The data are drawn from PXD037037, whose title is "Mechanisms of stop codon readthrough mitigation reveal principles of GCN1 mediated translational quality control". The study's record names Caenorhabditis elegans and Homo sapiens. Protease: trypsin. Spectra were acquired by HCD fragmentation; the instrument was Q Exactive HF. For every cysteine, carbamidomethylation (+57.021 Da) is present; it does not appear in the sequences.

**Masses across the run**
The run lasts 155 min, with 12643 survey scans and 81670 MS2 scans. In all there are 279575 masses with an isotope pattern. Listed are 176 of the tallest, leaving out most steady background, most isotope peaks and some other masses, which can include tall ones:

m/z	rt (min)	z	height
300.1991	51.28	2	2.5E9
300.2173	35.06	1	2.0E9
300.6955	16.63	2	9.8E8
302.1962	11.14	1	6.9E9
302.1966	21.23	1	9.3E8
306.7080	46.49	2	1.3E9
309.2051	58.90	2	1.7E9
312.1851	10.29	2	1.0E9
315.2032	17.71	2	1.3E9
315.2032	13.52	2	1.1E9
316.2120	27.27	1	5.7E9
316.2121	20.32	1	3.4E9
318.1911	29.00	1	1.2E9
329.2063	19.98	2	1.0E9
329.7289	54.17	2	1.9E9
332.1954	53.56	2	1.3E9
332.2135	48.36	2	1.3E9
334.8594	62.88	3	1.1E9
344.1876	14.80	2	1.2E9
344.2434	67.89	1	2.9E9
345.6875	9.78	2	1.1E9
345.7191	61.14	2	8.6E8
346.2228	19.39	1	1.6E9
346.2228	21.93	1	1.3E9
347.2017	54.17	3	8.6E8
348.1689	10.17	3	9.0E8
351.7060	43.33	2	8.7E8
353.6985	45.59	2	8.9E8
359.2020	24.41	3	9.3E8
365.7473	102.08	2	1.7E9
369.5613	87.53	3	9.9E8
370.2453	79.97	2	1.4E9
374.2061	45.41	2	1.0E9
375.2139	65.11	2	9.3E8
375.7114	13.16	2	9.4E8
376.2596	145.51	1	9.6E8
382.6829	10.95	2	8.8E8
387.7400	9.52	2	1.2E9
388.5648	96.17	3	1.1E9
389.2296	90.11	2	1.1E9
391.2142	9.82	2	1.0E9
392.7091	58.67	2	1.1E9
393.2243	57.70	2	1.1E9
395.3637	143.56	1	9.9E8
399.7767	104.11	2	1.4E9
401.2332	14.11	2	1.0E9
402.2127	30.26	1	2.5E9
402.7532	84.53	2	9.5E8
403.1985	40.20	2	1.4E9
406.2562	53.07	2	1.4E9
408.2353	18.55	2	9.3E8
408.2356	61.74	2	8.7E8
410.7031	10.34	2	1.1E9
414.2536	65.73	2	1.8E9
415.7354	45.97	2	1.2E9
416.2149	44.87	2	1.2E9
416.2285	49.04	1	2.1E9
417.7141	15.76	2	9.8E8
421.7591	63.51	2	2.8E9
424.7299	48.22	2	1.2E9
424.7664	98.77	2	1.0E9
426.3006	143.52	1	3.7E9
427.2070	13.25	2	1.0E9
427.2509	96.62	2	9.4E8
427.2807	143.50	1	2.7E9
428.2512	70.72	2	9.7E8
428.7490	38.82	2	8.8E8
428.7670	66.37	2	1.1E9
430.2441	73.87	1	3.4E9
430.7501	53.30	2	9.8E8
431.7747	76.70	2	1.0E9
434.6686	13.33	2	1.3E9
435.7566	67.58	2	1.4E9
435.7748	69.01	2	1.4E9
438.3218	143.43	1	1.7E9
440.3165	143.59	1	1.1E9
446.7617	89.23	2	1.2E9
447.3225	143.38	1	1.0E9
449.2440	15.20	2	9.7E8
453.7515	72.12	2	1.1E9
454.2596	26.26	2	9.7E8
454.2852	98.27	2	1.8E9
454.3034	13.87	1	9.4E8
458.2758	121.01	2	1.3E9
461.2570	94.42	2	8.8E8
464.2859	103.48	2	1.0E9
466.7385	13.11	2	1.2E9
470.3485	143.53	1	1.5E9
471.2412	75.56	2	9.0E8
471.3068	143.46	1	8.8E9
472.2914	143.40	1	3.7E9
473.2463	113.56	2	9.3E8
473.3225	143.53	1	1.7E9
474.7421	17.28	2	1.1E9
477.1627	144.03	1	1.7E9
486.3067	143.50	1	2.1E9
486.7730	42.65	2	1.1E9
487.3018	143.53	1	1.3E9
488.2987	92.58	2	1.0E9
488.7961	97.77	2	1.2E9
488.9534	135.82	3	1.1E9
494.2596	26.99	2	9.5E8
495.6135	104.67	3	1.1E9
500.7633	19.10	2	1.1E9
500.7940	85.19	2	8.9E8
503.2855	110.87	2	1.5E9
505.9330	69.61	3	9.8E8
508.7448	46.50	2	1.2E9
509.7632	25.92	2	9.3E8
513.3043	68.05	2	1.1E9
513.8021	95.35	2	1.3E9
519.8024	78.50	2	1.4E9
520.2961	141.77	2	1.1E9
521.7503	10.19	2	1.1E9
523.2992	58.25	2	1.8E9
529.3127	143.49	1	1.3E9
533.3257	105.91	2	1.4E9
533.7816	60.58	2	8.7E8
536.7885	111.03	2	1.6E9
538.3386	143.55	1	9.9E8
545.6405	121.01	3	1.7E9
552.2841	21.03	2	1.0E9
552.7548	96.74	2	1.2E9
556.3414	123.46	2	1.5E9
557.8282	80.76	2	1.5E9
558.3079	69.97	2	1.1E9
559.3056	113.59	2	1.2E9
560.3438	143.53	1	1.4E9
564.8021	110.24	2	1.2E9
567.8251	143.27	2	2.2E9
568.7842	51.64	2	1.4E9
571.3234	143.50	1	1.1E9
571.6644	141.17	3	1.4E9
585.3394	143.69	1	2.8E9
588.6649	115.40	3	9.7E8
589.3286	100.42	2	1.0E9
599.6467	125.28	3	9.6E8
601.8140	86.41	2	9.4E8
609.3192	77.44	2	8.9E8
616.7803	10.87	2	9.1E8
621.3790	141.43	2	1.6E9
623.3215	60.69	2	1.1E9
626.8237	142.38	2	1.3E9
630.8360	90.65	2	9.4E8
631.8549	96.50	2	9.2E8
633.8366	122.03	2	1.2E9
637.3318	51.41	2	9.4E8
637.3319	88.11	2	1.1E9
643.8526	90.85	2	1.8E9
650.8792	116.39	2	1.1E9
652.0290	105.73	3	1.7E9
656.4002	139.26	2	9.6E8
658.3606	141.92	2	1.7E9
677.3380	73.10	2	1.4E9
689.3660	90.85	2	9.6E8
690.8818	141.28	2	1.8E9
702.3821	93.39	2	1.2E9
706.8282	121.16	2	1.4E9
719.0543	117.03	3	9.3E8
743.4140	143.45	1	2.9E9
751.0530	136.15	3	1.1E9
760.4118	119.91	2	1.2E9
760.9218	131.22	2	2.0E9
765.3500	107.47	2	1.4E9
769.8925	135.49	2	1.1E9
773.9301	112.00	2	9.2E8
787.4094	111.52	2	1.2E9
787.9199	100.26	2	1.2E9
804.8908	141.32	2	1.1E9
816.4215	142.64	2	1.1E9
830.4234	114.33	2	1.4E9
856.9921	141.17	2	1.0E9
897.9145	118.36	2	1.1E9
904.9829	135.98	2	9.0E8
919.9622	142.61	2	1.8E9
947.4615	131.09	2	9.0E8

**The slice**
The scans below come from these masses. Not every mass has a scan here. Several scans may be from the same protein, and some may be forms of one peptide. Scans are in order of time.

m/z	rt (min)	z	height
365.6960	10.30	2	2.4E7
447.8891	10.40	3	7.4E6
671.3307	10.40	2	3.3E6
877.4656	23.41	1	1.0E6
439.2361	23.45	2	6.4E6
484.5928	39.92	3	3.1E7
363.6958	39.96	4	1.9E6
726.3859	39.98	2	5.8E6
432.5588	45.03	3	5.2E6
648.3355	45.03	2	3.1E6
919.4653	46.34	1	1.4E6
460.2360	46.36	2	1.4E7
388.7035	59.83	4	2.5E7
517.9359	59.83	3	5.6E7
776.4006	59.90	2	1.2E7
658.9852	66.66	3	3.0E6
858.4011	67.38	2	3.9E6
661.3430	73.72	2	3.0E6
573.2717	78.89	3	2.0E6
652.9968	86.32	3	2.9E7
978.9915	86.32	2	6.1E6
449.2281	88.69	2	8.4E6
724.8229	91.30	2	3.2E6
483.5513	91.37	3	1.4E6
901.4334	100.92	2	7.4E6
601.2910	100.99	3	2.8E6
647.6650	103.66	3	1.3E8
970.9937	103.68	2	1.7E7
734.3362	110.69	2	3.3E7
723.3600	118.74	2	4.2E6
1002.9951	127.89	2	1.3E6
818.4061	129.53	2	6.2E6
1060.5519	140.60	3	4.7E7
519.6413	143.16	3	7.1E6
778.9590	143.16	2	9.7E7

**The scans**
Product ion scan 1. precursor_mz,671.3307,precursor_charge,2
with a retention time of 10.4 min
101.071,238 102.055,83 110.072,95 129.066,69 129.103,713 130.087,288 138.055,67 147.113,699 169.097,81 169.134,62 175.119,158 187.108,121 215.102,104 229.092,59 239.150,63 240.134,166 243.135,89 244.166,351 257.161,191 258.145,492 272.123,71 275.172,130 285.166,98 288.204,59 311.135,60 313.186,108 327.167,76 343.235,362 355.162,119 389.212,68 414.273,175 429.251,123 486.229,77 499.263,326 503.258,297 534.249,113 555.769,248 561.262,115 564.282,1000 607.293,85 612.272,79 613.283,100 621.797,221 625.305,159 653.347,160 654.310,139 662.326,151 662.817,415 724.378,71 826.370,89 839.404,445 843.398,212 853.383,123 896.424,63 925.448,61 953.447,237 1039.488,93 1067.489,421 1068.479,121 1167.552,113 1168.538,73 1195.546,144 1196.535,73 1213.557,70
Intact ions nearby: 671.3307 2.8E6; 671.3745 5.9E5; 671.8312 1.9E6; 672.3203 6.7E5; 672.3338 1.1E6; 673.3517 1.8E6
Peptide candidates:
1) VN(+0.98)GARPGADGGNQK, probability 99%
From: Heat shock protein 110 (hsp-110, Q05036)
Peak identities: 564.28 (y12++), 129.10 (y1-H2O), 147.11 (y1), 258.15 (y2-NH3), 839.40 (b9), 1067.49 (b12), 662.82 (precursor-NH3++), 499.26 (b5), 503.26 (y5), 130.09 (y1-NH3), 555.77 (y12-NH3++), 101.07 (Q immonium), 953.45 (b11), 621.80 (y13++), 843.40 (y9), 257.16 (y2-H2O), 662.33 (precursor-H2O++), 1195.55 (b13), 275.17 (y2), 187.11 (a2), 534.25 (b12++), 1167.55 (a13), 215.10 (b2), 613.28 (y13-NH3++), 285.17 (internal-GAR), 1039.49 (a12), 826.37 (y9-NH3), 486.23 (y5-NH3), 724.38 (b8), 272.12 (b3), 129.07 (internal-GA), 389.21 (y3), 896.42 (b10), 925.45 (a11), 229.09 (internal-GGN)

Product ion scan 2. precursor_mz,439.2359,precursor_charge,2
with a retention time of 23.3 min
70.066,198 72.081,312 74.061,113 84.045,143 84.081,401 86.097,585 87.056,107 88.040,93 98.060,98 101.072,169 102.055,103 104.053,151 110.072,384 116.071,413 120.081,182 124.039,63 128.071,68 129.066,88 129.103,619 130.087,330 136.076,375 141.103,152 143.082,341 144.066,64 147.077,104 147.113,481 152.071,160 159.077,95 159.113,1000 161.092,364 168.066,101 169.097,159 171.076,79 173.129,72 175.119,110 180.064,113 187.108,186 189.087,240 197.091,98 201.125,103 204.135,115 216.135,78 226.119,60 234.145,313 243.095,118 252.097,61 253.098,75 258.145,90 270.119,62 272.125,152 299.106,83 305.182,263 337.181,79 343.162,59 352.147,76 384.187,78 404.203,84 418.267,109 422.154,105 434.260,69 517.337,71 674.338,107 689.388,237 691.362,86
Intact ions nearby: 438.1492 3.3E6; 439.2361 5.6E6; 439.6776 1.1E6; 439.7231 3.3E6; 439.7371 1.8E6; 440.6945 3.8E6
Peptide candidates:
1) STGDVIASK, probability 99%
From: PDZ domain-containing protein (CELE_F26F4.2, Q19823)
Peak identities: 129.10 (y1-H2O), 86.10 (L/I immonium), 147.11 (y1), 84.08 (K-NH3 immonium), 161.09 (a2), 130.09 (y1-NH3), 234.15 (y2), 72.08 (V immonium), 305.18 (y3), 189.09 (b2), 689.39 (y7), 272.13 (internal-GDV), 74.06 (T immonium), 418.27 (y4), 201.13 (y4-NH3++), 88.04 (D immonium), 171.08 (b2-H2O), 216.14 (y2-H2O), 517.34 (y5)

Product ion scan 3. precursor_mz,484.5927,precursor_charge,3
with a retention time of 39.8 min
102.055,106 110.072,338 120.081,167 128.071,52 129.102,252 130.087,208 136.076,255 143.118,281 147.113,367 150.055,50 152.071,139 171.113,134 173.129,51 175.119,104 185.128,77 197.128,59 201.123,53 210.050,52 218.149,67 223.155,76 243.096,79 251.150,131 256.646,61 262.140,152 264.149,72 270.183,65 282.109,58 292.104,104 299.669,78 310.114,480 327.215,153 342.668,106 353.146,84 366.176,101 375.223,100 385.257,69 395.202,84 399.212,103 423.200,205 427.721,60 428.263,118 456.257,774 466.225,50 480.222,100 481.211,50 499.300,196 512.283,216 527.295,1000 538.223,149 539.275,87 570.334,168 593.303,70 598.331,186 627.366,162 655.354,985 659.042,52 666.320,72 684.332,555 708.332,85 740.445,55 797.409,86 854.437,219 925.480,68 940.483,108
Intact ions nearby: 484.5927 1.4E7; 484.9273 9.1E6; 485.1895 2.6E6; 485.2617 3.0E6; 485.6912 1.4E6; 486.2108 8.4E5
Peptide candidates:
1) RVAEAAGLGDHIDK, probability 99%
From: Nascent polypeptide-associated complex subunit alpha (icd-2, Q86S66)
Peak identities: 527.30 (b5), 655.35 (b7), 456.26 (b4), 684.33 (y6), 310.11 (internal-GDH), 147.11 (y1), 110.07 (H immonium), 143.12 (internal-VA-CO), 129.10 (y1-H2O), 854.44 (y8), 512.28 (y4), 130.09 (y1-NH3), 423.20 (internal-LGDH), 499.30 (a5), 598.33 (b6), 570.33 (a6), 327.22 (b3), 262.14 (y2), 171.11 (internal-VA), 251.15 (internal-HI), 428.26 (a4), 940.48 (b10), 102.06 (E immonium), 342.67 (y6++), 399.21 (y7++), 366.18 (internal-DHI), 375.22 (y3), 539.28 (b11++), 797.41 (y7), 299.67 (b6++), 223.16 (internal-HI-CO), 264.15 (b5++), 666.32 (y6-H2O), 925.48 (y9), 256.65 (y4++), 427.72 (y8++)

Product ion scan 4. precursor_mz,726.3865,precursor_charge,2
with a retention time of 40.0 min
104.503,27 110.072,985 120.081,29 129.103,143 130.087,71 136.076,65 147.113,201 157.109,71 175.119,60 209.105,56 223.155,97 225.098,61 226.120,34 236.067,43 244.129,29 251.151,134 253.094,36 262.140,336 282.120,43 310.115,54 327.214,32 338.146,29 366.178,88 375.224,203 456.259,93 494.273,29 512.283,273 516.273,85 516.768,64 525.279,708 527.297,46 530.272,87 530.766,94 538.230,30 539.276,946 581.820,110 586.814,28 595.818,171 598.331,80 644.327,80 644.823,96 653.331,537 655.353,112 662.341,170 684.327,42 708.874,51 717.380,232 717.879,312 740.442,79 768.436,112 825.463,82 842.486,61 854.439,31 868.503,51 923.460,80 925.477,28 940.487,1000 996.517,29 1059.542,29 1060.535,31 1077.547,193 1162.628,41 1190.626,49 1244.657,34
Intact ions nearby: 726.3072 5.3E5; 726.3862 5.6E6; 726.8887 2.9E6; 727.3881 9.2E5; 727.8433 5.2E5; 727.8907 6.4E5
Same neutral mass as scan 3, at another charge and at about the same time. Recurring here: that scan's b11++, y1, y2, y3, y4, y6, y8 and y9.
Peptide candidates:
1) RVAEAAGLGDHIDK, probability 99%
From: Nascent polypeptide-associated complex subunit alpha (icd-2, Q86S66)
Peak identities: 940.49 (b10), 110.07 (H immonium), 539.28 (b11++), 653.33 (b13++), 262.14 (y2), 717.88 (precursor-H2O++ isotope), 512.28 (y4), 717.38 (precursor-H2O++), 375.22 (y3), 147.11 (y1), 1077.55 (b11), 595.82 (b12++), 129.10 (y1-H2O), 251.15 (internal-HI), 655.35 (b7), 768.44 (b8), 223.16 (internal-HI-CO), 644.82 (b13-NH3++), 530.77 (b11-NH3++), 456.26 (b4), 366.18 (internal-DHI), 530.27 (b11-H2O++), 825.46 (b9), 598.33 (b6), 923.46 (b10-NH3), 644.33 (b13-H2O++), 740.44 (a8), 130.09 (y1-NH3), 225.10 (internal-DH-CO), 310.12 (internal-GDH), 1190.63 (b12), 527.30 (b5), 684.33 (y6), 1162.63 (a12), 253.09 (internal-DH), 327.21 (b3), 854.44 (y8), 996.52 (y10), 244.13 (y2-H2O), 494.27 (y4-H2O), 1059.54 (b11-H2O), 925.48 (y9), 586.81 (b12-H2O++)

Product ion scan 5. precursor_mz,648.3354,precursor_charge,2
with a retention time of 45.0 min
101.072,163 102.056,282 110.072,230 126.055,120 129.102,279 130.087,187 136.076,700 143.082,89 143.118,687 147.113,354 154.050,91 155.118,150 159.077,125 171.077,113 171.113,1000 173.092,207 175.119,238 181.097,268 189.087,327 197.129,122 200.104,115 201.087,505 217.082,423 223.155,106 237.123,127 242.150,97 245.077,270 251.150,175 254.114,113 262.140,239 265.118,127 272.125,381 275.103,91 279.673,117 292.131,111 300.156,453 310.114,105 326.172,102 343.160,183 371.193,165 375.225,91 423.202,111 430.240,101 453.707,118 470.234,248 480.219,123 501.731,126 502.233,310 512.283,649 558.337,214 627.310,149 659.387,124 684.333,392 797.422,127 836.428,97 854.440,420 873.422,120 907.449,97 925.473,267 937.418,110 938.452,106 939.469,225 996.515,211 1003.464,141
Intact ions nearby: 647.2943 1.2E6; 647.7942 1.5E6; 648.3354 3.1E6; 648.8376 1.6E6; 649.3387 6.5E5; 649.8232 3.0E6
Against scan 3, the neutral mass is about 156.10 Da lighter. Recurring here: scan 3's y1, y2, y3, y4, y6, y7, y8 and y9. Moved by the same mass: that scan's b3 to 171.11 (b2 here), b4 to 300.16 (b3 here), b5 to 371.19 (b4 here).
Peptide candidates:
1) VAEAAGLGDHIDK, probability 99%
From: Nascent polypeptide-associated complex subunit alpha (icd-2, Q86S66)
Peak identities: 171.11 (b2), 143.12 (a2), 512.28 (y4), 201.09 (internal-AE), 300.16 (b3), 854.44 (y8), 684.33 (y6), 272.13 (internal-AEA), 147.11 (y1), 102.06 (E immonium), 129.10 (y1-H2O), 925.47 (y9), 262.14 (y2), 110.07 (H immonium), 996.52 (y10), 173.09 (internal-AE-CO), 130.09 (y1-NH3), 343.16 (internal-AEAA), 251.15 (internal-HI), 371.19 (b4), 627.31 (y5), 797.42 (y7), 200.10 (internal-AAG), 254.11 (internal-AEA-H2O), 423.20 (internal-LGDH), 223.16 (internal-HI-CO), 310.11 (internal-GDH), 836.43 (y8-H2O), 242.15 (internal-AGL), 375.23 (y3), 143.08 (internal-AA)

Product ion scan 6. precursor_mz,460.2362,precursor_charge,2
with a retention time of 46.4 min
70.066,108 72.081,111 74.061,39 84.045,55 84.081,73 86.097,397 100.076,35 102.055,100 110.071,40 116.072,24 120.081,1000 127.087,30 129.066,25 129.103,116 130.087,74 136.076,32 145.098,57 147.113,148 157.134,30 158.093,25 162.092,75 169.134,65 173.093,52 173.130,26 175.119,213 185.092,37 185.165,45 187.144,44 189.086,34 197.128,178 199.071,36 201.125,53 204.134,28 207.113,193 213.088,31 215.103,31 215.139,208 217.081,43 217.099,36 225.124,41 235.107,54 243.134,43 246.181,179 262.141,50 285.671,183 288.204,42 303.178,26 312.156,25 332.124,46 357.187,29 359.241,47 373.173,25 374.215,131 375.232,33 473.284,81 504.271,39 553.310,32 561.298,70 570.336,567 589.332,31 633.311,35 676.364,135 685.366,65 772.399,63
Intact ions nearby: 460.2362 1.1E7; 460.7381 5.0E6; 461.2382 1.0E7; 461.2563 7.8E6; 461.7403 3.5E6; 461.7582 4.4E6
Peptide candidates:
1) FSDPVAQR, probability 99%
From: Heat shock protein 110 (hsp-110, Q05036)
Peak identities: 120.08 (F immonium), 570.34 (y5), 175.12 (y1), 207.11 (a2), 285.67 (y5++), 197.13 (internal-PV), 374.22 (y3), 72.08 (V immonium), 70.07 (P immonium), 473.28 (y4), 169.13 (internal-PV-CO), 685.37 (y6), 772.40 (y7), 84.05 (Q-NH3 immonium), 235.11 (b2), 332.12 (b3-H2O), 185.09 (internal-DP-CO), 217.10 (b2-H2O), 553.31 (y5-NH3), 213.09 (internal-DP), 357.19 (y3-NH3), 303.18 (y2), 312.16 (internal-DPV), 158.09 (y1-NH3)

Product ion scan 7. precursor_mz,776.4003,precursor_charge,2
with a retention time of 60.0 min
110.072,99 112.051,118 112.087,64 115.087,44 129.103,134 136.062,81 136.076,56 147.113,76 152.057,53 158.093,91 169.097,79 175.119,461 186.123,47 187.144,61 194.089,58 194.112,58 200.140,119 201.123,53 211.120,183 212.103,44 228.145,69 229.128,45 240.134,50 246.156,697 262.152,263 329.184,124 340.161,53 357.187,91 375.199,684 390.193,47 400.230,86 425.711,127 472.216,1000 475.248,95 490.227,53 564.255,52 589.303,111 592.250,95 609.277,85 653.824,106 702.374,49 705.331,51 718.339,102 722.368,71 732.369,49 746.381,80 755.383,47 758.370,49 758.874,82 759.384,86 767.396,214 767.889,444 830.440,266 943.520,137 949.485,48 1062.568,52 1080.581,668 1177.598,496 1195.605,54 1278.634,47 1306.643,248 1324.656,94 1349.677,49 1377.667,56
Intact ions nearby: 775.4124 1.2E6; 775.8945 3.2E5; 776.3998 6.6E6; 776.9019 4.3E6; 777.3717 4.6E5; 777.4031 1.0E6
Peptide candidates:
1) AREDHIGAVLDEAR, probability 99%
From: V-type proton ATPase subunit E (vha-8, Q95X44)
Peak identities: 472.22 (b4), 246.16 (y2), 375.20 (y3), 1080.58 (y10), 1177.60 (b11), 175.12 (y1), 767.89 (precursor-NH3++), 830.44 (y8), 1306.64 (b12), 767.40 (precursor-H2O++), 211.12 (b2-NH3), 943.52 (y9), 425.71 (b8++), 589.30 (b11++), 653.82 (b12++), 110.07 (H immonium), 475.25 (b9++), 592.25 (b5-NH3), 1324.66 (y12), 357.19 (b3), 158.09 (y1-NH3), 609.28 (b5), 722.37 (b6), 228.15 (b2), 112.09 (R-NH3 immonium), 1377.67 (b13), 1195.61 (y11), 490.23 (y4), 340.16 (b3-NH3), 1062.57 (b10), 705.33 (b6-NH3), 1349.68 (a13), 702.37 (y6), 732.37 (y13-NH3++), 949.49 (b9), 390.19 (b7++), 229.13 (y2-NH3)

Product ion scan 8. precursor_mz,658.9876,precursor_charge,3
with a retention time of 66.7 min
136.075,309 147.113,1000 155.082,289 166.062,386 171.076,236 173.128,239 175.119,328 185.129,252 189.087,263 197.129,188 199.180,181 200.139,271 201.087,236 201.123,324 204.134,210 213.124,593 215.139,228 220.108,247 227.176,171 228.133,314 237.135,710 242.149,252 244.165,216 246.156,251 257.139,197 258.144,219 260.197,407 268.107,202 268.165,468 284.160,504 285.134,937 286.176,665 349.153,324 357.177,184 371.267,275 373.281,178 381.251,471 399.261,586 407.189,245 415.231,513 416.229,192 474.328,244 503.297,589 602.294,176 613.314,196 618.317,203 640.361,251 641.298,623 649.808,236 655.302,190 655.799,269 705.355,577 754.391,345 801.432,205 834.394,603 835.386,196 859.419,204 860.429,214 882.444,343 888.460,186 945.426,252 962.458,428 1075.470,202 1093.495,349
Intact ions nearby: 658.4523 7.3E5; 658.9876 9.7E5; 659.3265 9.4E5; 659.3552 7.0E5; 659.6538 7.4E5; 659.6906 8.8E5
Peptide candidates:
1) FHNLELQMQESDAREK, probability 99%
From: Heat shock protein 110 (hsp-110, Q05036)
Peak identities: 147.11 (y1), 285.13 (b2), 641.30 (b5), 834.39 (y7), 503.30 (y4), 705.36 (y6), 415.23 (y3-NH3), 962.46 (y8), 1093.50 (y9), 754.39 (b6), 882.44 (b7), 945.43 (y8-NH3), 258.14 (y2-H2O), 618.32 (y5), 1075.47 (y9-H2O), 257.14 (a2), 613.31 (a5), 357.18 (internal-NLE)

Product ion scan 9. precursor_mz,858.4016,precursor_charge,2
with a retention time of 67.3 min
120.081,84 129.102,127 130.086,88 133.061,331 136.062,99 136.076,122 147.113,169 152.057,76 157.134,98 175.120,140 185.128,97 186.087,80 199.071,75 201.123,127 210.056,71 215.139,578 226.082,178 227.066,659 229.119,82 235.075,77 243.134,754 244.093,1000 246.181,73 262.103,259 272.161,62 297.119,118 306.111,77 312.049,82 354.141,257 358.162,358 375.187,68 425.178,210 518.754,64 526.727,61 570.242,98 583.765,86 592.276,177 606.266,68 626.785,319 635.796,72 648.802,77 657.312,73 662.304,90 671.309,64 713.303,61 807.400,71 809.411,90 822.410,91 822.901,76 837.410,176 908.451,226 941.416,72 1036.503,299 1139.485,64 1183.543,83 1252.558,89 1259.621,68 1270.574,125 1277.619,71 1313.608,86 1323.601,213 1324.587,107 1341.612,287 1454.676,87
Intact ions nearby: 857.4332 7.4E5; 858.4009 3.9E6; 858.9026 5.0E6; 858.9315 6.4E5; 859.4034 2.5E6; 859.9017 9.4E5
Peptide candidates:
1) IEDLTQHAQM(+15.99)SAIEN, probability 99%
From: Nascent polypeptide-associated complex subunit alpha (icd-2, Q86S66)
Peak identities: 244.09 (y2-H2O), 243.13 (b2), 215.14 (a2), 358.16 (b3), 133.06 (y1), 626.79 (b11-H2O++), 1036.50 (b9), 1341.61 (b12), 262.10 (y2), 908.45 (b8), 1323.60 (b12-H2O), 592.28 (b10++), 837.41 (b7), 201.12 (internal-DL-CO), 1270.57 (b11), 1324.59 (b12-NH3), 157.13 (internal-AI-CO), 185.13 (internal-AI), 809.41 (a7), 662.30 (b12-H2O++), 1252.56 (b11-H2O), 583.77 (b10-NH3++), 1313.61 (a12), 1183.54 (b10), 229.12 (internal-DL), 235.08 (internal-M(+15.99)S), 306.11 (internal-M(+15.99)SA), 635.80 (b11++), 1277.62 (b12-CH4SO), 375.19 (y3), 518.75 (b9++), 671.31 (b12++), 272.16 (internal-SAI)

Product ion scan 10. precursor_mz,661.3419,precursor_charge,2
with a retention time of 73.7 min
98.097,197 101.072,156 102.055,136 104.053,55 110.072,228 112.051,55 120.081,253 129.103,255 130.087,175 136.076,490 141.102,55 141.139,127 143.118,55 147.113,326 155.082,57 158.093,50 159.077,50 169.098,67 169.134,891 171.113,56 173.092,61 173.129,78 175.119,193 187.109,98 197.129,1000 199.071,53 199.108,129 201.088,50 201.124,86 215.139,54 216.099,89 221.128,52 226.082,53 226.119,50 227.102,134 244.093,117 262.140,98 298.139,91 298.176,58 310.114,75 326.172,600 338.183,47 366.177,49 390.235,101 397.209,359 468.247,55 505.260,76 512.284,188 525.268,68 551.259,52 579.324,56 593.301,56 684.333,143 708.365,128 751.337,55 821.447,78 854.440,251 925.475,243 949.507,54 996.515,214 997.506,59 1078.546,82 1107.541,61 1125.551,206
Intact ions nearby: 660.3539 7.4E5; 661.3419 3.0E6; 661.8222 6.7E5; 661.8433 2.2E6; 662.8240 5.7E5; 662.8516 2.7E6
Compared with scan 5, this peptide measures about 26.01 Da heavier. Recurring here: that scan's y1, y2, y4, y6, y8, y9 and y10. Moved by the same mass: scan 5's b2 to 197.13, b3 to 326.17, b4 to 397.21.
Peptide candidates:
1) (+26.02)-VAEAAGLGDHIDK, probability 90%
From: Nascent polypeptide-associated complex subunit alpha (icd-2, Q86S66)
Peak identities: 197.13 (b2), 169.13 (a2), 326.17 (b3), 397.21 (b4), 147.11 (y1), 129.10 (y1-H2O), 854.44 (y8), 925.48 (y9), 110.07 (H immonium), 996.52 (y10), 1125.55 (y11), 98.10 (a1), 512.28 (y4), 130.09 (y1-NH3), 684.33 (y6), 102.06 (E immonium), 262.14 (y2), 310.11 (internal-GDH), 525.27 (b6), 1107.54 (y11-H2O), 173.09 (internal-AE-CO), 298.18 (a3), 171.11 (internal-GL), 468.25 (b5), 143.12 (internal-GL-CO), 201.09 (internal-AE), 366.18 (internal-DHI)

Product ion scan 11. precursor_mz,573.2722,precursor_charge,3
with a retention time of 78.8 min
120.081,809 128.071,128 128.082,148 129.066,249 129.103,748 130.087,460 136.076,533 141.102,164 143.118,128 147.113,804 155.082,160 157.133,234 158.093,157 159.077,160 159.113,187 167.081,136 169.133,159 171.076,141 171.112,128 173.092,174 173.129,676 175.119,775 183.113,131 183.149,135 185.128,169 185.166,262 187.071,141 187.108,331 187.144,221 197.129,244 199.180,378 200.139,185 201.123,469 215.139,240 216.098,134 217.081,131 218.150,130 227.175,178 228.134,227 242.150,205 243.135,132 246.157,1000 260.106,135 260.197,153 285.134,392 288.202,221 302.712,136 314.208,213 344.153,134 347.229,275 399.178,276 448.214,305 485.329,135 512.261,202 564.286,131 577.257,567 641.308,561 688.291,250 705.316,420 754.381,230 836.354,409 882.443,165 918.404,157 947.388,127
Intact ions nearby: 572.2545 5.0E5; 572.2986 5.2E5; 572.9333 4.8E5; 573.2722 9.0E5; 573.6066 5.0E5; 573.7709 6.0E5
Compared with scan 8, the neutral mass is about 257.15 Da lighter. The peaks in common include that scan's b2, b5, b6 and b7. Shifted by that mass: that scan's y4 to 246.16 (y2 here), y6 to 448.21 (y4 here), y7 to 577.26 (y5 here), y8 to 705.32 (y6 here), y9 to 836.35 (y7 here).
Peptide candidates:
1) FHNLELQMQESDAR, probability 99%
From: Heat shock protein 110 (hsp-110, Q05036)
Peak identities: 246.16 (y2), 120.08 (F immonium), 175.12 (y1), 577.26 (y5), 641.31 (b5), 705.32 (y6), 836.35 (y7), 285.13 (b2), 448.21 (y4), 399.18 (b3), 688.29 (y6-NH3), 754.38 (b6), 512.26 (b4), 882.44 (b7), 158.09 (y1-NH3), 216.10 (y4-NH3++), 344.15 (y3-NH3), 947.39 (y8-NH3)

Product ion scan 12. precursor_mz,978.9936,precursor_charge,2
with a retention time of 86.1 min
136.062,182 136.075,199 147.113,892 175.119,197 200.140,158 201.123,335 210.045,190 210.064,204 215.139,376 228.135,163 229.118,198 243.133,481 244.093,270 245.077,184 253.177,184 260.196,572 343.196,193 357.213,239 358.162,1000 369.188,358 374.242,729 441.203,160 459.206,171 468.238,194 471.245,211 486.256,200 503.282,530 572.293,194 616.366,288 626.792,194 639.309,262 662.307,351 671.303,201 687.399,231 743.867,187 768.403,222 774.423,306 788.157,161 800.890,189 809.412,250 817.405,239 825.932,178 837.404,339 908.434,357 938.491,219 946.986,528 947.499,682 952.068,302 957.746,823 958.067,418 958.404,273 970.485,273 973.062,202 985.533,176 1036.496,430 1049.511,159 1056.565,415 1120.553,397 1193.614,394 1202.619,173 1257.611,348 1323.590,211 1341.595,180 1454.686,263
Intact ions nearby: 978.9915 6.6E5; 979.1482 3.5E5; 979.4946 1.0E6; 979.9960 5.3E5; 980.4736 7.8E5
Compared with scan 9, this peptide measures about 241.18 Da heavier. The peaks in common include that scan's b2, b3, b7, b8, b9, b12 and b12++. Shifted by that mass: that scan's y1 to 374.24 (y3 here), y2 to 503.28 (y4 here), y3 to 616.37 (y5 here).
Peptide candidates:
1) IEDLTQHAQM(+15.99)SAIENLK, probability 99%
From: Nascent polypeptide-associated complex subunit alpha (icd-2, Q86S66)
Peak identities: 358.16 (b3), 147.11 (y1), 374.24 (y3), 260.20 (y2), 503.28 (y4), 946.99 (precursor-CH4SO++), 243.13 (b2), 1036.50 (b9), 1056.57 (y10-CH4SO), 1120.55 (y10), 1193.61 (y11-CH4SO), 215.14 (a2), 908.43 (b8), 662.31 (b12-H2O++), 1257.61 (y11), 837.40 (b7), 201.12 (internal-DL-CO), 774.42 (y7), 616.37 (y5), 970.49 (precursor-NH3++), 244.09 (internal-EN), 1454.69 (b13), 809.41 (a7), 357.21 (y3-NH3), 687.40 (y6), 471.25 (b4), 1323.59 (b12-H2O), 671.30 (b12++), 486.26 (y4-NH3), 229.12 (internal-DL), 572.29 (b5), 626.79 (b11-H2O++), 343.20 (internal-LTQ), 743.87 (y13++), 245.08 (internal-ED), 1341.60 (b12), 985.53 (y9-CH4SO), 459.21 (internal-EDLT), 228.14 (internal-NL), 1049.51 (y9), 200.14 (internal-NL-CO)

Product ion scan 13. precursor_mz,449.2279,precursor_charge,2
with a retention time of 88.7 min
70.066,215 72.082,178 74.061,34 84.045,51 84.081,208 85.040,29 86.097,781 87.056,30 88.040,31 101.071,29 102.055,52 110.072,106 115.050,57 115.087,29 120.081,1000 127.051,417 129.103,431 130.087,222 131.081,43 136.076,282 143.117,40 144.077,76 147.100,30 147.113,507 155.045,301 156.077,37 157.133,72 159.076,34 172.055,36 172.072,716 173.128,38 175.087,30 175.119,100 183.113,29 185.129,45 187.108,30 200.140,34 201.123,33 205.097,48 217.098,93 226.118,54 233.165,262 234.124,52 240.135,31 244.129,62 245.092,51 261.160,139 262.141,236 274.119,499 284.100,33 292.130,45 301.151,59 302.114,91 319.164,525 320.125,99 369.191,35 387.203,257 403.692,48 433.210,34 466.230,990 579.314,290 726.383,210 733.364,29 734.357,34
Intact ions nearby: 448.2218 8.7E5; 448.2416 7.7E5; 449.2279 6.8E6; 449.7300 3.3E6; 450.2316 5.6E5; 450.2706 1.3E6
Peptide candidates:
1) GNFLFGDK, probability 99%
From: CaDmium Responsive (cdr-4, G5EDZ7)
Peak identities: 120.08 (F immonium), 466.23 (y4), 86.10 (L/I immonium), 172.07 (b2), 319.16 (y3), 147.11 (y1), 129.10 (y1-H2O), 155.05 (b2-NH3), 579.31 (y5), 233.17 (internal-FL-CO), 262.14 (y2), 130.09 (y1-NH3), 726.38 (y6), 84.08 (K-NH3 immonium), 261.16 (internal-FL), 320.13 (internal-FGD), 302.11 (b3-NH3), 144.08 (a2), 244.13 (y2-H2O), 301.15 (y3-H2O), 205.10 (internal-FG), 433.21 (internal-LFGD), 88.04 (D immonium), 87.06 (N immonium)

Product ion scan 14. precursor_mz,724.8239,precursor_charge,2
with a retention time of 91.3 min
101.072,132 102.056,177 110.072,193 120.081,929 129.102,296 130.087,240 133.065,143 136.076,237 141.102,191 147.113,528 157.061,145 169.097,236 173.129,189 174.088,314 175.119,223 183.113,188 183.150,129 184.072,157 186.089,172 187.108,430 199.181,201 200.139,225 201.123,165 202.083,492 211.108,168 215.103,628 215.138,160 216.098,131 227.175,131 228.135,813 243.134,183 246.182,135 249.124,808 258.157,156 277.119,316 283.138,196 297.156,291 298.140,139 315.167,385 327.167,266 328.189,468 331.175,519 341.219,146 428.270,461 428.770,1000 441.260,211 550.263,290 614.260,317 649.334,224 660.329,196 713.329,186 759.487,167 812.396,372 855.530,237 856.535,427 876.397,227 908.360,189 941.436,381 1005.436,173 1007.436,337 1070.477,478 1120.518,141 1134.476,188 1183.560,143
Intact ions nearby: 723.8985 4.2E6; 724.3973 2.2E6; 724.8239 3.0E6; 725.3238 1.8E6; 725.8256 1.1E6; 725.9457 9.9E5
Peptide candidates:
1) NSLEEYVYEM(+15.99)R, probability 99%
From: Heat shock protein 110 (hsp-110, Q05036)
Peak identities: 202.08 (b2), 1070.48 (y8-CH4SO), 315.17 (b3), 941.44 (y7-CH4SO), 812.40 (y6-CH4SO), 614.26 (y4), 174.09 (a2), 297.16 (b3-H2O), 550.26 (y4-CH4SO), 136.08 (Y immonium), 876.40 (y6), 649.33 (y5-CH4SO), 175.12 (y1), 1134.48 (y8), 713.33 (y5), 102.06 (E immonium), 1005.44 (y7), 184.07 (b2-H2O), 258.16 (y2-CH4SO), 1183.56 (y9-CH4SO), 298.14 (b3-NH3)

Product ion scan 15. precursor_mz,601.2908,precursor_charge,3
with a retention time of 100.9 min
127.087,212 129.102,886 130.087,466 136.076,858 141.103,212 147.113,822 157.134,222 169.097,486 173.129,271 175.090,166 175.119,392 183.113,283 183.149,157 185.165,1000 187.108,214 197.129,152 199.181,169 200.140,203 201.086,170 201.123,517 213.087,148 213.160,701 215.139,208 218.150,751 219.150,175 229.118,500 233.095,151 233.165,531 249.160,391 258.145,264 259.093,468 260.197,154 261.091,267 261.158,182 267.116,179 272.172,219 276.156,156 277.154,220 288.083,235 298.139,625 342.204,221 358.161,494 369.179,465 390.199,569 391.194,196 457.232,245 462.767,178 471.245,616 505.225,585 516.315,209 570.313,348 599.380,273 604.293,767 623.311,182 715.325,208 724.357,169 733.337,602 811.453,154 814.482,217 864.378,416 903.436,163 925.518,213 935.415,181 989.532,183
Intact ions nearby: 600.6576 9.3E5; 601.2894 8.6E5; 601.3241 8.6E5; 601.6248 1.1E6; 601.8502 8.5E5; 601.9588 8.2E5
Peptide candidates:
1) IVEEVPAEAMEVDGDAK, probability 99%
From: Heat shock protein 110 (hsp-110, Q05036)
Peak identities: 185.17 (a2), 129.10 (y1-H2O), 147.11 (y1), 604.29 (y6), 218.15 (y2), 213.16 (b2), 298.14 (internal-PAE), 471.25 (b4), 733.34 (y7), 505.23 (y5), 390.20 (y4), 201.12 (y2-NH3), 229.12 (internal-VE), 358.16 (internal-VEE), 169.10 (internal-PA), 259.09 (internal-EE), 130.09 (y1-NH3), 369.18 (internal-PAEA), 864.38 (y8), 570.31 (b5), 261.09 (internal-ME), 457.23 (internal-VEEV), 288.08 (internal-DGD), 342.20 (b3), 141.10 (internal-PA-CO), 715.33 (y7-H2O), 200.14 (y2-H2O), 935.42 (y9), 201.09 (internal-AE), 197.13 (internal-VP), 233.10 (internal-ME-CO)

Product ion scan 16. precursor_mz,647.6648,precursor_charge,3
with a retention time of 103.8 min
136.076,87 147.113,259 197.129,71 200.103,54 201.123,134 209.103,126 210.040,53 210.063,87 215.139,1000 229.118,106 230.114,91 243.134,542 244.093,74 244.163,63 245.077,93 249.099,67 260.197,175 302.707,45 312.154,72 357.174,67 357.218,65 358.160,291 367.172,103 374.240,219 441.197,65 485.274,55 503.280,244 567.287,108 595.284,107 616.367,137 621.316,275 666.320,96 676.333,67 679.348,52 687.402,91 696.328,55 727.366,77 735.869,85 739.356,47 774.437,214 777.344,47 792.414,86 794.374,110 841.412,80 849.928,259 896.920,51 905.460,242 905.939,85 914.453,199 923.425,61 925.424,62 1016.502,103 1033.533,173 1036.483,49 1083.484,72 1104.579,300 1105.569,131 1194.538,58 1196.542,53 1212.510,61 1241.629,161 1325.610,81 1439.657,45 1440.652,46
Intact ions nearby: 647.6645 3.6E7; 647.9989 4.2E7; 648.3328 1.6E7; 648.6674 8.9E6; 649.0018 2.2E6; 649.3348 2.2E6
Relative to scan 12, the neutral mass is about 16.00 Da lighter. The peaks in common include scan 12's b3, y1, y2, y3, y4, y5, y6 and y7. Shifted by that mass, divided by the ion's charge: that scan's b12 to 1325.61, y9 to 1033.53, y11 to 1241.63, y13++ to 735.87.
Peptide candidates:
1) IEDLTQHAQMSAIENLK, probability 99%
From: Nascent polypeptide-associated complex subunit alpha (icd-2, Q86S66)
Peak identities: 215.14 (a2), 243.13 (b2), 1104.58 (y10), 358.16 (b3), 621.32 (y11++), 849.93 (y15++), 147.11 (y1), 503.28 (y4), 374.24 (y3), 774.44 (y7), 914.45 (y16++), 260.20 (y2), 1033.53 (y9), 1241.63 (y11), 616.37 (y5), 201.12 (internal-DL-CO), 209.10 (internal-HA), 229.12 (internal-DL), 1016.50 (y9-NH3), 367.17 (internal-TQH), 245.08 (internal-ED), 230.11 (internal-TQ), 687.40 (y6), 792.41 (y14++), 735.87 (y13++), 905.94 (y16-NH3++), 1325.61 (b12), 727.37 (y13-NH3++), 244.09 (internal-EN), 357.17 (internal-IEN), 357.22 (y3-NH3), 485.27 (y4-H2O), 200.10 (internal-AQ)

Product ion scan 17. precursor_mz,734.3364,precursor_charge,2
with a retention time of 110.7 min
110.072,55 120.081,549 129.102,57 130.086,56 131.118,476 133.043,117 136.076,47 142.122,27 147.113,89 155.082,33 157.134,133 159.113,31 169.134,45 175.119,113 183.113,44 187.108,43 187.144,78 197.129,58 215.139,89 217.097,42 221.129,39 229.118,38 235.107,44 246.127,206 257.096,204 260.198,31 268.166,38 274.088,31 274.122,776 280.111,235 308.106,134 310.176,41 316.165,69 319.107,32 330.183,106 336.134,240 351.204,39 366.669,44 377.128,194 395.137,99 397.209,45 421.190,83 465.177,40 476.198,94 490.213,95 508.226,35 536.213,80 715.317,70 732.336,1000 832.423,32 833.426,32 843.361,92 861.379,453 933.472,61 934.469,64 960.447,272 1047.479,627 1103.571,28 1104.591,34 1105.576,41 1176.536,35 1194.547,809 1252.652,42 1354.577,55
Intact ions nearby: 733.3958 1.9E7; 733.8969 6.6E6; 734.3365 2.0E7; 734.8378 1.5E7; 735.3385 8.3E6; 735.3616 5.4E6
Peptide candidates: none found

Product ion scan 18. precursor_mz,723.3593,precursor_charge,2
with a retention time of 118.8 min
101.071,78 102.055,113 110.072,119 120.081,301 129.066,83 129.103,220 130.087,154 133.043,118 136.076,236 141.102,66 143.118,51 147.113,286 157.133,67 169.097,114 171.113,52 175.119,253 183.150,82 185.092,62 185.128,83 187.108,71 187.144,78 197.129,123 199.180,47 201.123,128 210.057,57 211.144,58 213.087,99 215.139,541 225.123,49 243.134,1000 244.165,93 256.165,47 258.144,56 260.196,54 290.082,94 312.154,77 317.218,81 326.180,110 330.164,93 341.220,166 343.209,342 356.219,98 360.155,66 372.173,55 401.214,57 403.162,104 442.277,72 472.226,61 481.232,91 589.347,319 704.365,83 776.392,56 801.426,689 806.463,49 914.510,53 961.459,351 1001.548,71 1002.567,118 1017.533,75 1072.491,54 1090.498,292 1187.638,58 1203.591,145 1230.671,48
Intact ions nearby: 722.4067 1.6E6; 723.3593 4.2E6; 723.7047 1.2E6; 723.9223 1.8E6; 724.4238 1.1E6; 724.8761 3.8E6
Peptide candidates:
1) LEIECPDFVPAR, probability 99%
From: PDZ domain-containing protein (CELE_F26F4.2, Q19823)
Peak identities: 243.13 (b2), 801.43 (y7), 215.14 (a2), 961.46 (y8), 343.21 (y3), 589.35 (y5), 120.08 (F immonium), 1090.50 (y9), 175.12 (y1), 1203.59 (y10), 197.13 (internal-VP), 133.04 (C(cam) immonium), 169.10 (internal-PA), 102.06 (E immonium), 326.18 (y3-NH3), 403.16 (internal-IEC), 213.09 (internal-PD), 356.22 (b3), 290.08 (internal-EC), 481.23 (y8++), 442.28 (y4), 141.10 (internal-PA-CO), 360.16 (internal-PDF), 185.09 (internal-PD-CO), 472.23 (y8-H2O++), 401.21 (y7++), 1072.49 (y9-H2O), 225.12 (b2-H2O)
Another precursor seems to contribute: FRETIELQIGLK (2+, m/z 723.92): 147.11 (y1), 260.20 (y2), 317.22 (y3), 776.39 (b6), 1017.53 (b8), 1187.64 (b10)

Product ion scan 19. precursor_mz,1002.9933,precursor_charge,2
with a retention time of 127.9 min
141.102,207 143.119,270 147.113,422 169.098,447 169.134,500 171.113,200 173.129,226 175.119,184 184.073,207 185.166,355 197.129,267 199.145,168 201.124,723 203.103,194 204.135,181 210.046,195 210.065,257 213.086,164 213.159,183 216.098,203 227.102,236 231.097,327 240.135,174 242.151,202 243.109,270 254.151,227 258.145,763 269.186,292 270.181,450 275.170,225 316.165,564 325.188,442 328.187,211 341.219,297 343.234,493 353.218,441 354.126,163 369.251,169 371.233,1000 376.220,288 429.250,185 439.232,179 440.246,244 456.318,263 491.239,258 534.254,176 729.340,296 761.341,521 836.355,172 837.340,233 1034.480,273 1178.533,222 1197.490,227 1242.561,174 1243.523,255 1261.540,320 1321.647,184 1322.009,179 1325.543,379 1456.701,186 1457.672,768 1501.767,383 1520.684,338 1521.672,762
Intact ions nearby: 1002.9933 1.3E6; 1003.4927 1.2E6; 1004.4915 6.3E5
Peptide candidates:
1) ISLGLPVGAVM(+15.99)NCADN(+0.98)TGAK, probability 80%
2) ISLGLPVGAVM(+15.99)N(+0.98)CADNTGAK, probability 15%
Same sequence; the site is what is uncertain.
From: Large ribosomal subunit protein uL14 (rpl-23, P48158)
Peak identities (first sequence): 371.23 (b4), 1457.67 (y15-CH4SO), 258.15 (y3-NH3), 1521.67 (y15), 201.12 (b2), 761.34 (y15++), 343.23 (a4), 325.19 (internal-PVGA), 353.22 (b4-H2O), 147.11 (y1), 1325.54 (y13), 729.34 (y15-CH4SO++), 376.22 (y4), 491.24 (y5), 837.34 (y8), 1197.49 (y11), 254.15 (internal-PVG), 173.13 (a2), 275.17 (y3)

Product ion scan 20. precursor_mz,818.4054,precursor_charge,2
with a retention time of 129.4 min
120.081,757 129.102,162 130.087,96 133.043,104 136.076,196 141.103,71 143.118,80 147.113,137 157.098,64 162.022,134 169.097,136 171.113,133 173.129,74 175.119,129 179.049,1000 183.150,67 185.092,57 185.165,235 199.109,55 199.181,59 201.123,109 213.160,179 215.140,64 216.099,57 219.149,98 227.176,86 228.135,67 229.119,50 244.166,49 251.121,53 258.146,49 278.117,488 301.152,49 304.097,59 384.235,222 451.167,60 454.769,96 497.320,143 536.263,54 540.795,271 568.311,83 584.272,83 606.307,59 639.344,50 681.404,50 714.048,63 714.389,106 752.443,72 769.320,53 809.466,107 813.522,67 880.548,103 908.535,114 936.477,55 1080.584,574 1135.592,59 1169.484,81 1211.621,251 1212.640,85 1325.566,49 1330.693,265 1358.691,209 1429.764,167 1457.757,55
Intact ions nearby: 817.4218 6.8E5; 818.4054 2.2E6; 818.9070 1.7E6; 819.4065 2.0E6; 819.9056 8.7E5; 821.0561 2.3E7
Peptide candidates:
1) LNRLPSAGVGDMFVC, probability 99%
From: Large ribosomal subunit protein uL14 (rpl-23, P48158)
Peak identities: 179.05 (y1), 120.08 (F immonium), 1080.58 (b11), 278.12 (y2), 540.80 (b11++), 1330.69 (a13), 1211.62 (b12), 384.24 (b3), 1358.69 (b13), 1429.76 (a14), 129.10 (internal-GV-CO), 497.32 (b4), 908.54 (b9), 809.47 (b8), 133.04 (C(cam) immonium), 454.77 (b9++), 752.44 (b7), 228.14 (b2), 157.10 (internal-GV), 451.17 (internal-GDMF), 304.10 (internal-GDM), 185.09 (internal-PS), 216.10 (internal-SAG), 1457.76 (b14), 681.40 (b6)

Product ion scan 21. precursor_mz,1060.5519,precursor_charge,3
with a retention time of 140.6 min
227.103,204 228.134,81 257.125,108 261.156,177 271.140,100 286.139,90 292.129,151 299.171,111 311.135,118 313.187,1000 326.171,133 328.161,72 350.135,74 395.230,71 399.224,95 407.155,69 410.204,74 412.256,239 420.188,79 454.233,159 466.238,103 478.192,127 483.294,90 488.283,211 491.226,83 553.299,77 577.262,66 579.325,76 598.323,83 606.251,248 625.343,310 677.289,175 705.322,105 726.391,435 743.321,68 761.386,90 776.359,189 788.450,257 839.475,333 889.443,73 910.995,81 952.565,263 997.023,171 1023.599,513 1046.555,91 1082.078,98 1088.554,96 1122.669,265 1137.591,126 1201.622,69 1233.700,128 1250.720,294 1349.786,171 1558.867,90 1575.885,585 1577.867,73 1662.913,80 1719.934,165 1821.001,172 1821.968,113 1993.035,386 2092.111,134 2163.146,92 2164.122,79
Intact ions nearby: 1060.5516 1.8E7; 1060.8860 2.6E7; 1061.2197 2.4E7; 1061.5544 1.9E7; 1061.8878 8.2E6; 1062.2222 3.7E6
Peptide candidates:
1) FSANAVYSKYNITPSSVINFGALICGTRK as its M+1 isotope, probability 55%
From: Hydrocephalus-inducing protein homolog (HYDIN, Q4G0P3, Homo sapiens), if the peptide is right
Peak identities: 488.28 (y9++), 1821.00 (y17), 1719.93 (y16), 491.23 (b5), 911.00 (y17++), 420.19 (b4), 553.30 (y10-NH3++)

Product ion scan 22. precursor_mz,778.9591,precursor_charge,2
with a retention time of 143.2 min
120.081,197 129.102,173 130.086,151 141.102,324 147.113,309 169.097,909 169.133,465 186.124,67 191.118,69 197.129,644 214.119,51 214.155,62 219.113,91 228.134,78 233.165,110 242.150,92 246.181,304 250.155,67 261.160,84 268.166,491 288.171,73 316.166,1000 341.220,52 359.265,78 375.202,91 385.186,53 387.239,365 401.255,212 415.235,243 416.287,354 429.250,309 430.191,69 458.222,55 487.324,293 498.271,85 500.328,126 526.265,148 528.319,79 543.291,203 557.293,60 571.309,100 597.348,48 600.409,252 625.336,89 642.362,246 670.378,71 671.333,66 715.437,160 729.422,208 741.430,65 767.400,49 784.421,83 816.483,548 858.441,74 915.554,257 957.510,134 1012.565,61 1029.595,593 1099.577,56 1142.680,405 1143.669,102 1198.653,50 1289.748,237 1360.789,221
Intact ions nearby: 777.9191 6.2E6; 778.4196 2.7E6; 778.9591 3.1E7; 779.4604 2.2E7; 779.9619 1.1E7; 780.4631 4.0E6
Peptide candidates:
1) VPAFLNVTDIAGLVK, probability 99%
From: Obg-like ATPase 1 (ola-1, P91917)
Peak identities: 316.17 (internal-PAF), 169.10 (internal-PA), 197.13 (b2), 1029.60 (y10), 816.48 (y8), 268.17 (b3), 169.13 (a2), 1142.68 (y11), 387.24 (a4), 416.29 (y4), 141.10 (internal-PA-CO), 147.11 (y1), 429.25 (internal-PAFL), 246.18 (y2), 487.32 (y5), 915.55 (y9), 600.41 (y6), 642.36 (b6), 415.24 (b4), 1289.75 (y12), 1360.79 (y13), 729.42 (y14++), 543.29 (internal-PAFLN), 120.08 (F immonium), 129.10 (y1-H2O), 715.44 (y7), 130.09 (y1-NH3), 957.51 (b9), 233.17 (internal-FL-CO), 242.15 (internal-IAG), 219.11 (internal-AF), 375.20 (internal-FLN), 625.34 (b6-NH3), 261.16 (internal-FL), 528.32 (b5), 228.13 (internal-LN), 359.27 (y3), 430.19 (internal-NVTD), 191.12 (internal-AF-CO), 186.12 (internal-NV-CO), 250.16 (b3-H2O), 741.43 (b7), 1012.57 (y10-NH3), 341.22 (internal-AGLV), 214.12 (internal-NV), 1198.65 (b12)

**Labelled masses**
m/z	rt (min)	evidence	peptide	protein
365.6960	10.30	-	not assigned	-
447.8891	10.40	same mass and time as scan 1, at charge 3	VN(+0.98)GARPGADGGNQK	hsp-110
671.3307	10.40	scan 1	VN(+0.98)GARPGADGGNQK	hsp-110
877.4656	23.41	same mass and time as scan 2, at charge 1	STGDVIASK	PDZ domain-containing protein (Q19823)
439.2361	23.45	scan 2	STGDVIASK	PDZ domain-containing protein (Q19823)
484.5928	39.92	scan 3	RVAEAAGLGDHIDK	icd-2
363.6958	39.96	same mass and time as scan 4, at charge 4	RVAEAAGLGDHIDK	icd-2
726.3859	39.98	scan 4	RVAEAAGLGDHIDK	icd-2
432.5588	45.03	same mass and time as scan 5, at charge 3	VAEAAGLGDHIDK	icd-2
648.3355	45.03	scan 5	VAEAAGLGDHIDK	icd-2
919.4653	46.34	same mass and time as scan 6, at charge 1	FSDPVAQR	hsp-110
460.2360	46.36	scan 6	FSDPVAQR	hsp-110
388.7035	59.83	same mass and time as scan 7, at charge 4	AREDHIGAVLDEAR	vha-8
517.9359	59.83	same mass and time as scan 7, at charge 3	AREDHIGAVLDEAR	vha-8
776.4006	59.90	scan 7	AREDHIGAVLDEAR	vha-8
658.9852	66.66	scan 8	FHNLELQMQESDAREK	hsp-110
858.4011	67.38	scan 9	IEDLTQHAQM(+15.99)SAIEN	icd-2
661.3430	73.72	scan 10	(+26.02)-VAEAAGLGDHIDK	icd-2
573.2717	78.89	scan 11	FHNLELQMQESDAR	hsp-110
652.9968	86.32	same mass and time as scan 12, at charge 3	IEDLTQHAQM(+15.99)SAIENLK	icd-2
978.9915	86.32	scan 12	IEDLTQHAQM(+15.99)SAIENLK	icd-2
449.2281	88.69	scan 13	GNFLFGDK	cdr-4
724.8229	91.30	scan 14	NSLEEYVYEM(+15.99)R	hsp-110
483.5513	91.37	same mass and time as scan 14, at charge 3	NSLEEYVYEM(+15.99)R	hsp-110
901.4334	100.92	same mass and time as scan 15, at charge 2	IVEEVPAEAMEVDGDAK	hsp-110
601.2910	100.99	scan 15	IVEEVPAEAMEVDGDAK	hsp-110
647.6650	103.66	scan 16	IEDLTQHAQMSAIENLK	icd-2
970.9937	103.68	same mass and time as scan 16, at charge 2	IEDLTQHAQMSAIENLK	icd-2
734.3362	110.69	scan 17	not assigned	-
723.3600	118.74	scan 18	LEIECPDFVPAR	PDZ domain-containing protein (Q19823)
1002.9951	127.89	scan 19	ISLGLPVGAVM(+15.99)NCADN(+0.98)TGAK (site uncertain)	rpl-23
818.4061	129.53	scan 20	LNRLPSAGVGDMFVC	rpl-23
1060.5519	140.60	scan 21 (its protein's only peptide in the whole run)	FSANAVYSKYNITPSSVINFGALICGTRK as its M+1 isotope (uncertain)	HYDIN, if the peptide is right (rests on one peptide)
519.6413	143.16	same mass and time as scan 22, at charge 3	VPAFLNVTDIAGLVK	ola-1
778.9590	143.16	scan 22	VPAFLNVTDIAGLVK	ola-1

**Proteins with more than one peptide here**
- Scans 1, 6, 8, 11, 14 and 15: 6 peptides of Heat shock protein 110 (hsp-110, Q05036). These scans cover residues 75-82, 466-479, 504-520, 556-571 and 578-588 of its 776 residues.
- Scans 2 and 18: 2 peptides of PDZ domain-containing protein (CELE_F26F4.2, Q19823). These scans cover residues 51-59 and 159-170 of its 181 residues.
- Scans 3, 4, 5, 9, 10, 12 and 16: 4 peptides of Nascent polypeptide-associated complex subunit alpha (icd-2, Q86S66). These scans cover residues 38-51 and 114-130 of its 195 residues.
- Scans 19 and 20: 2 peptides of Large ribosomal subunit protein uL14 (rpl-23, P48158). These scans cover residues 16-35 and 49-63 of its 140 residues.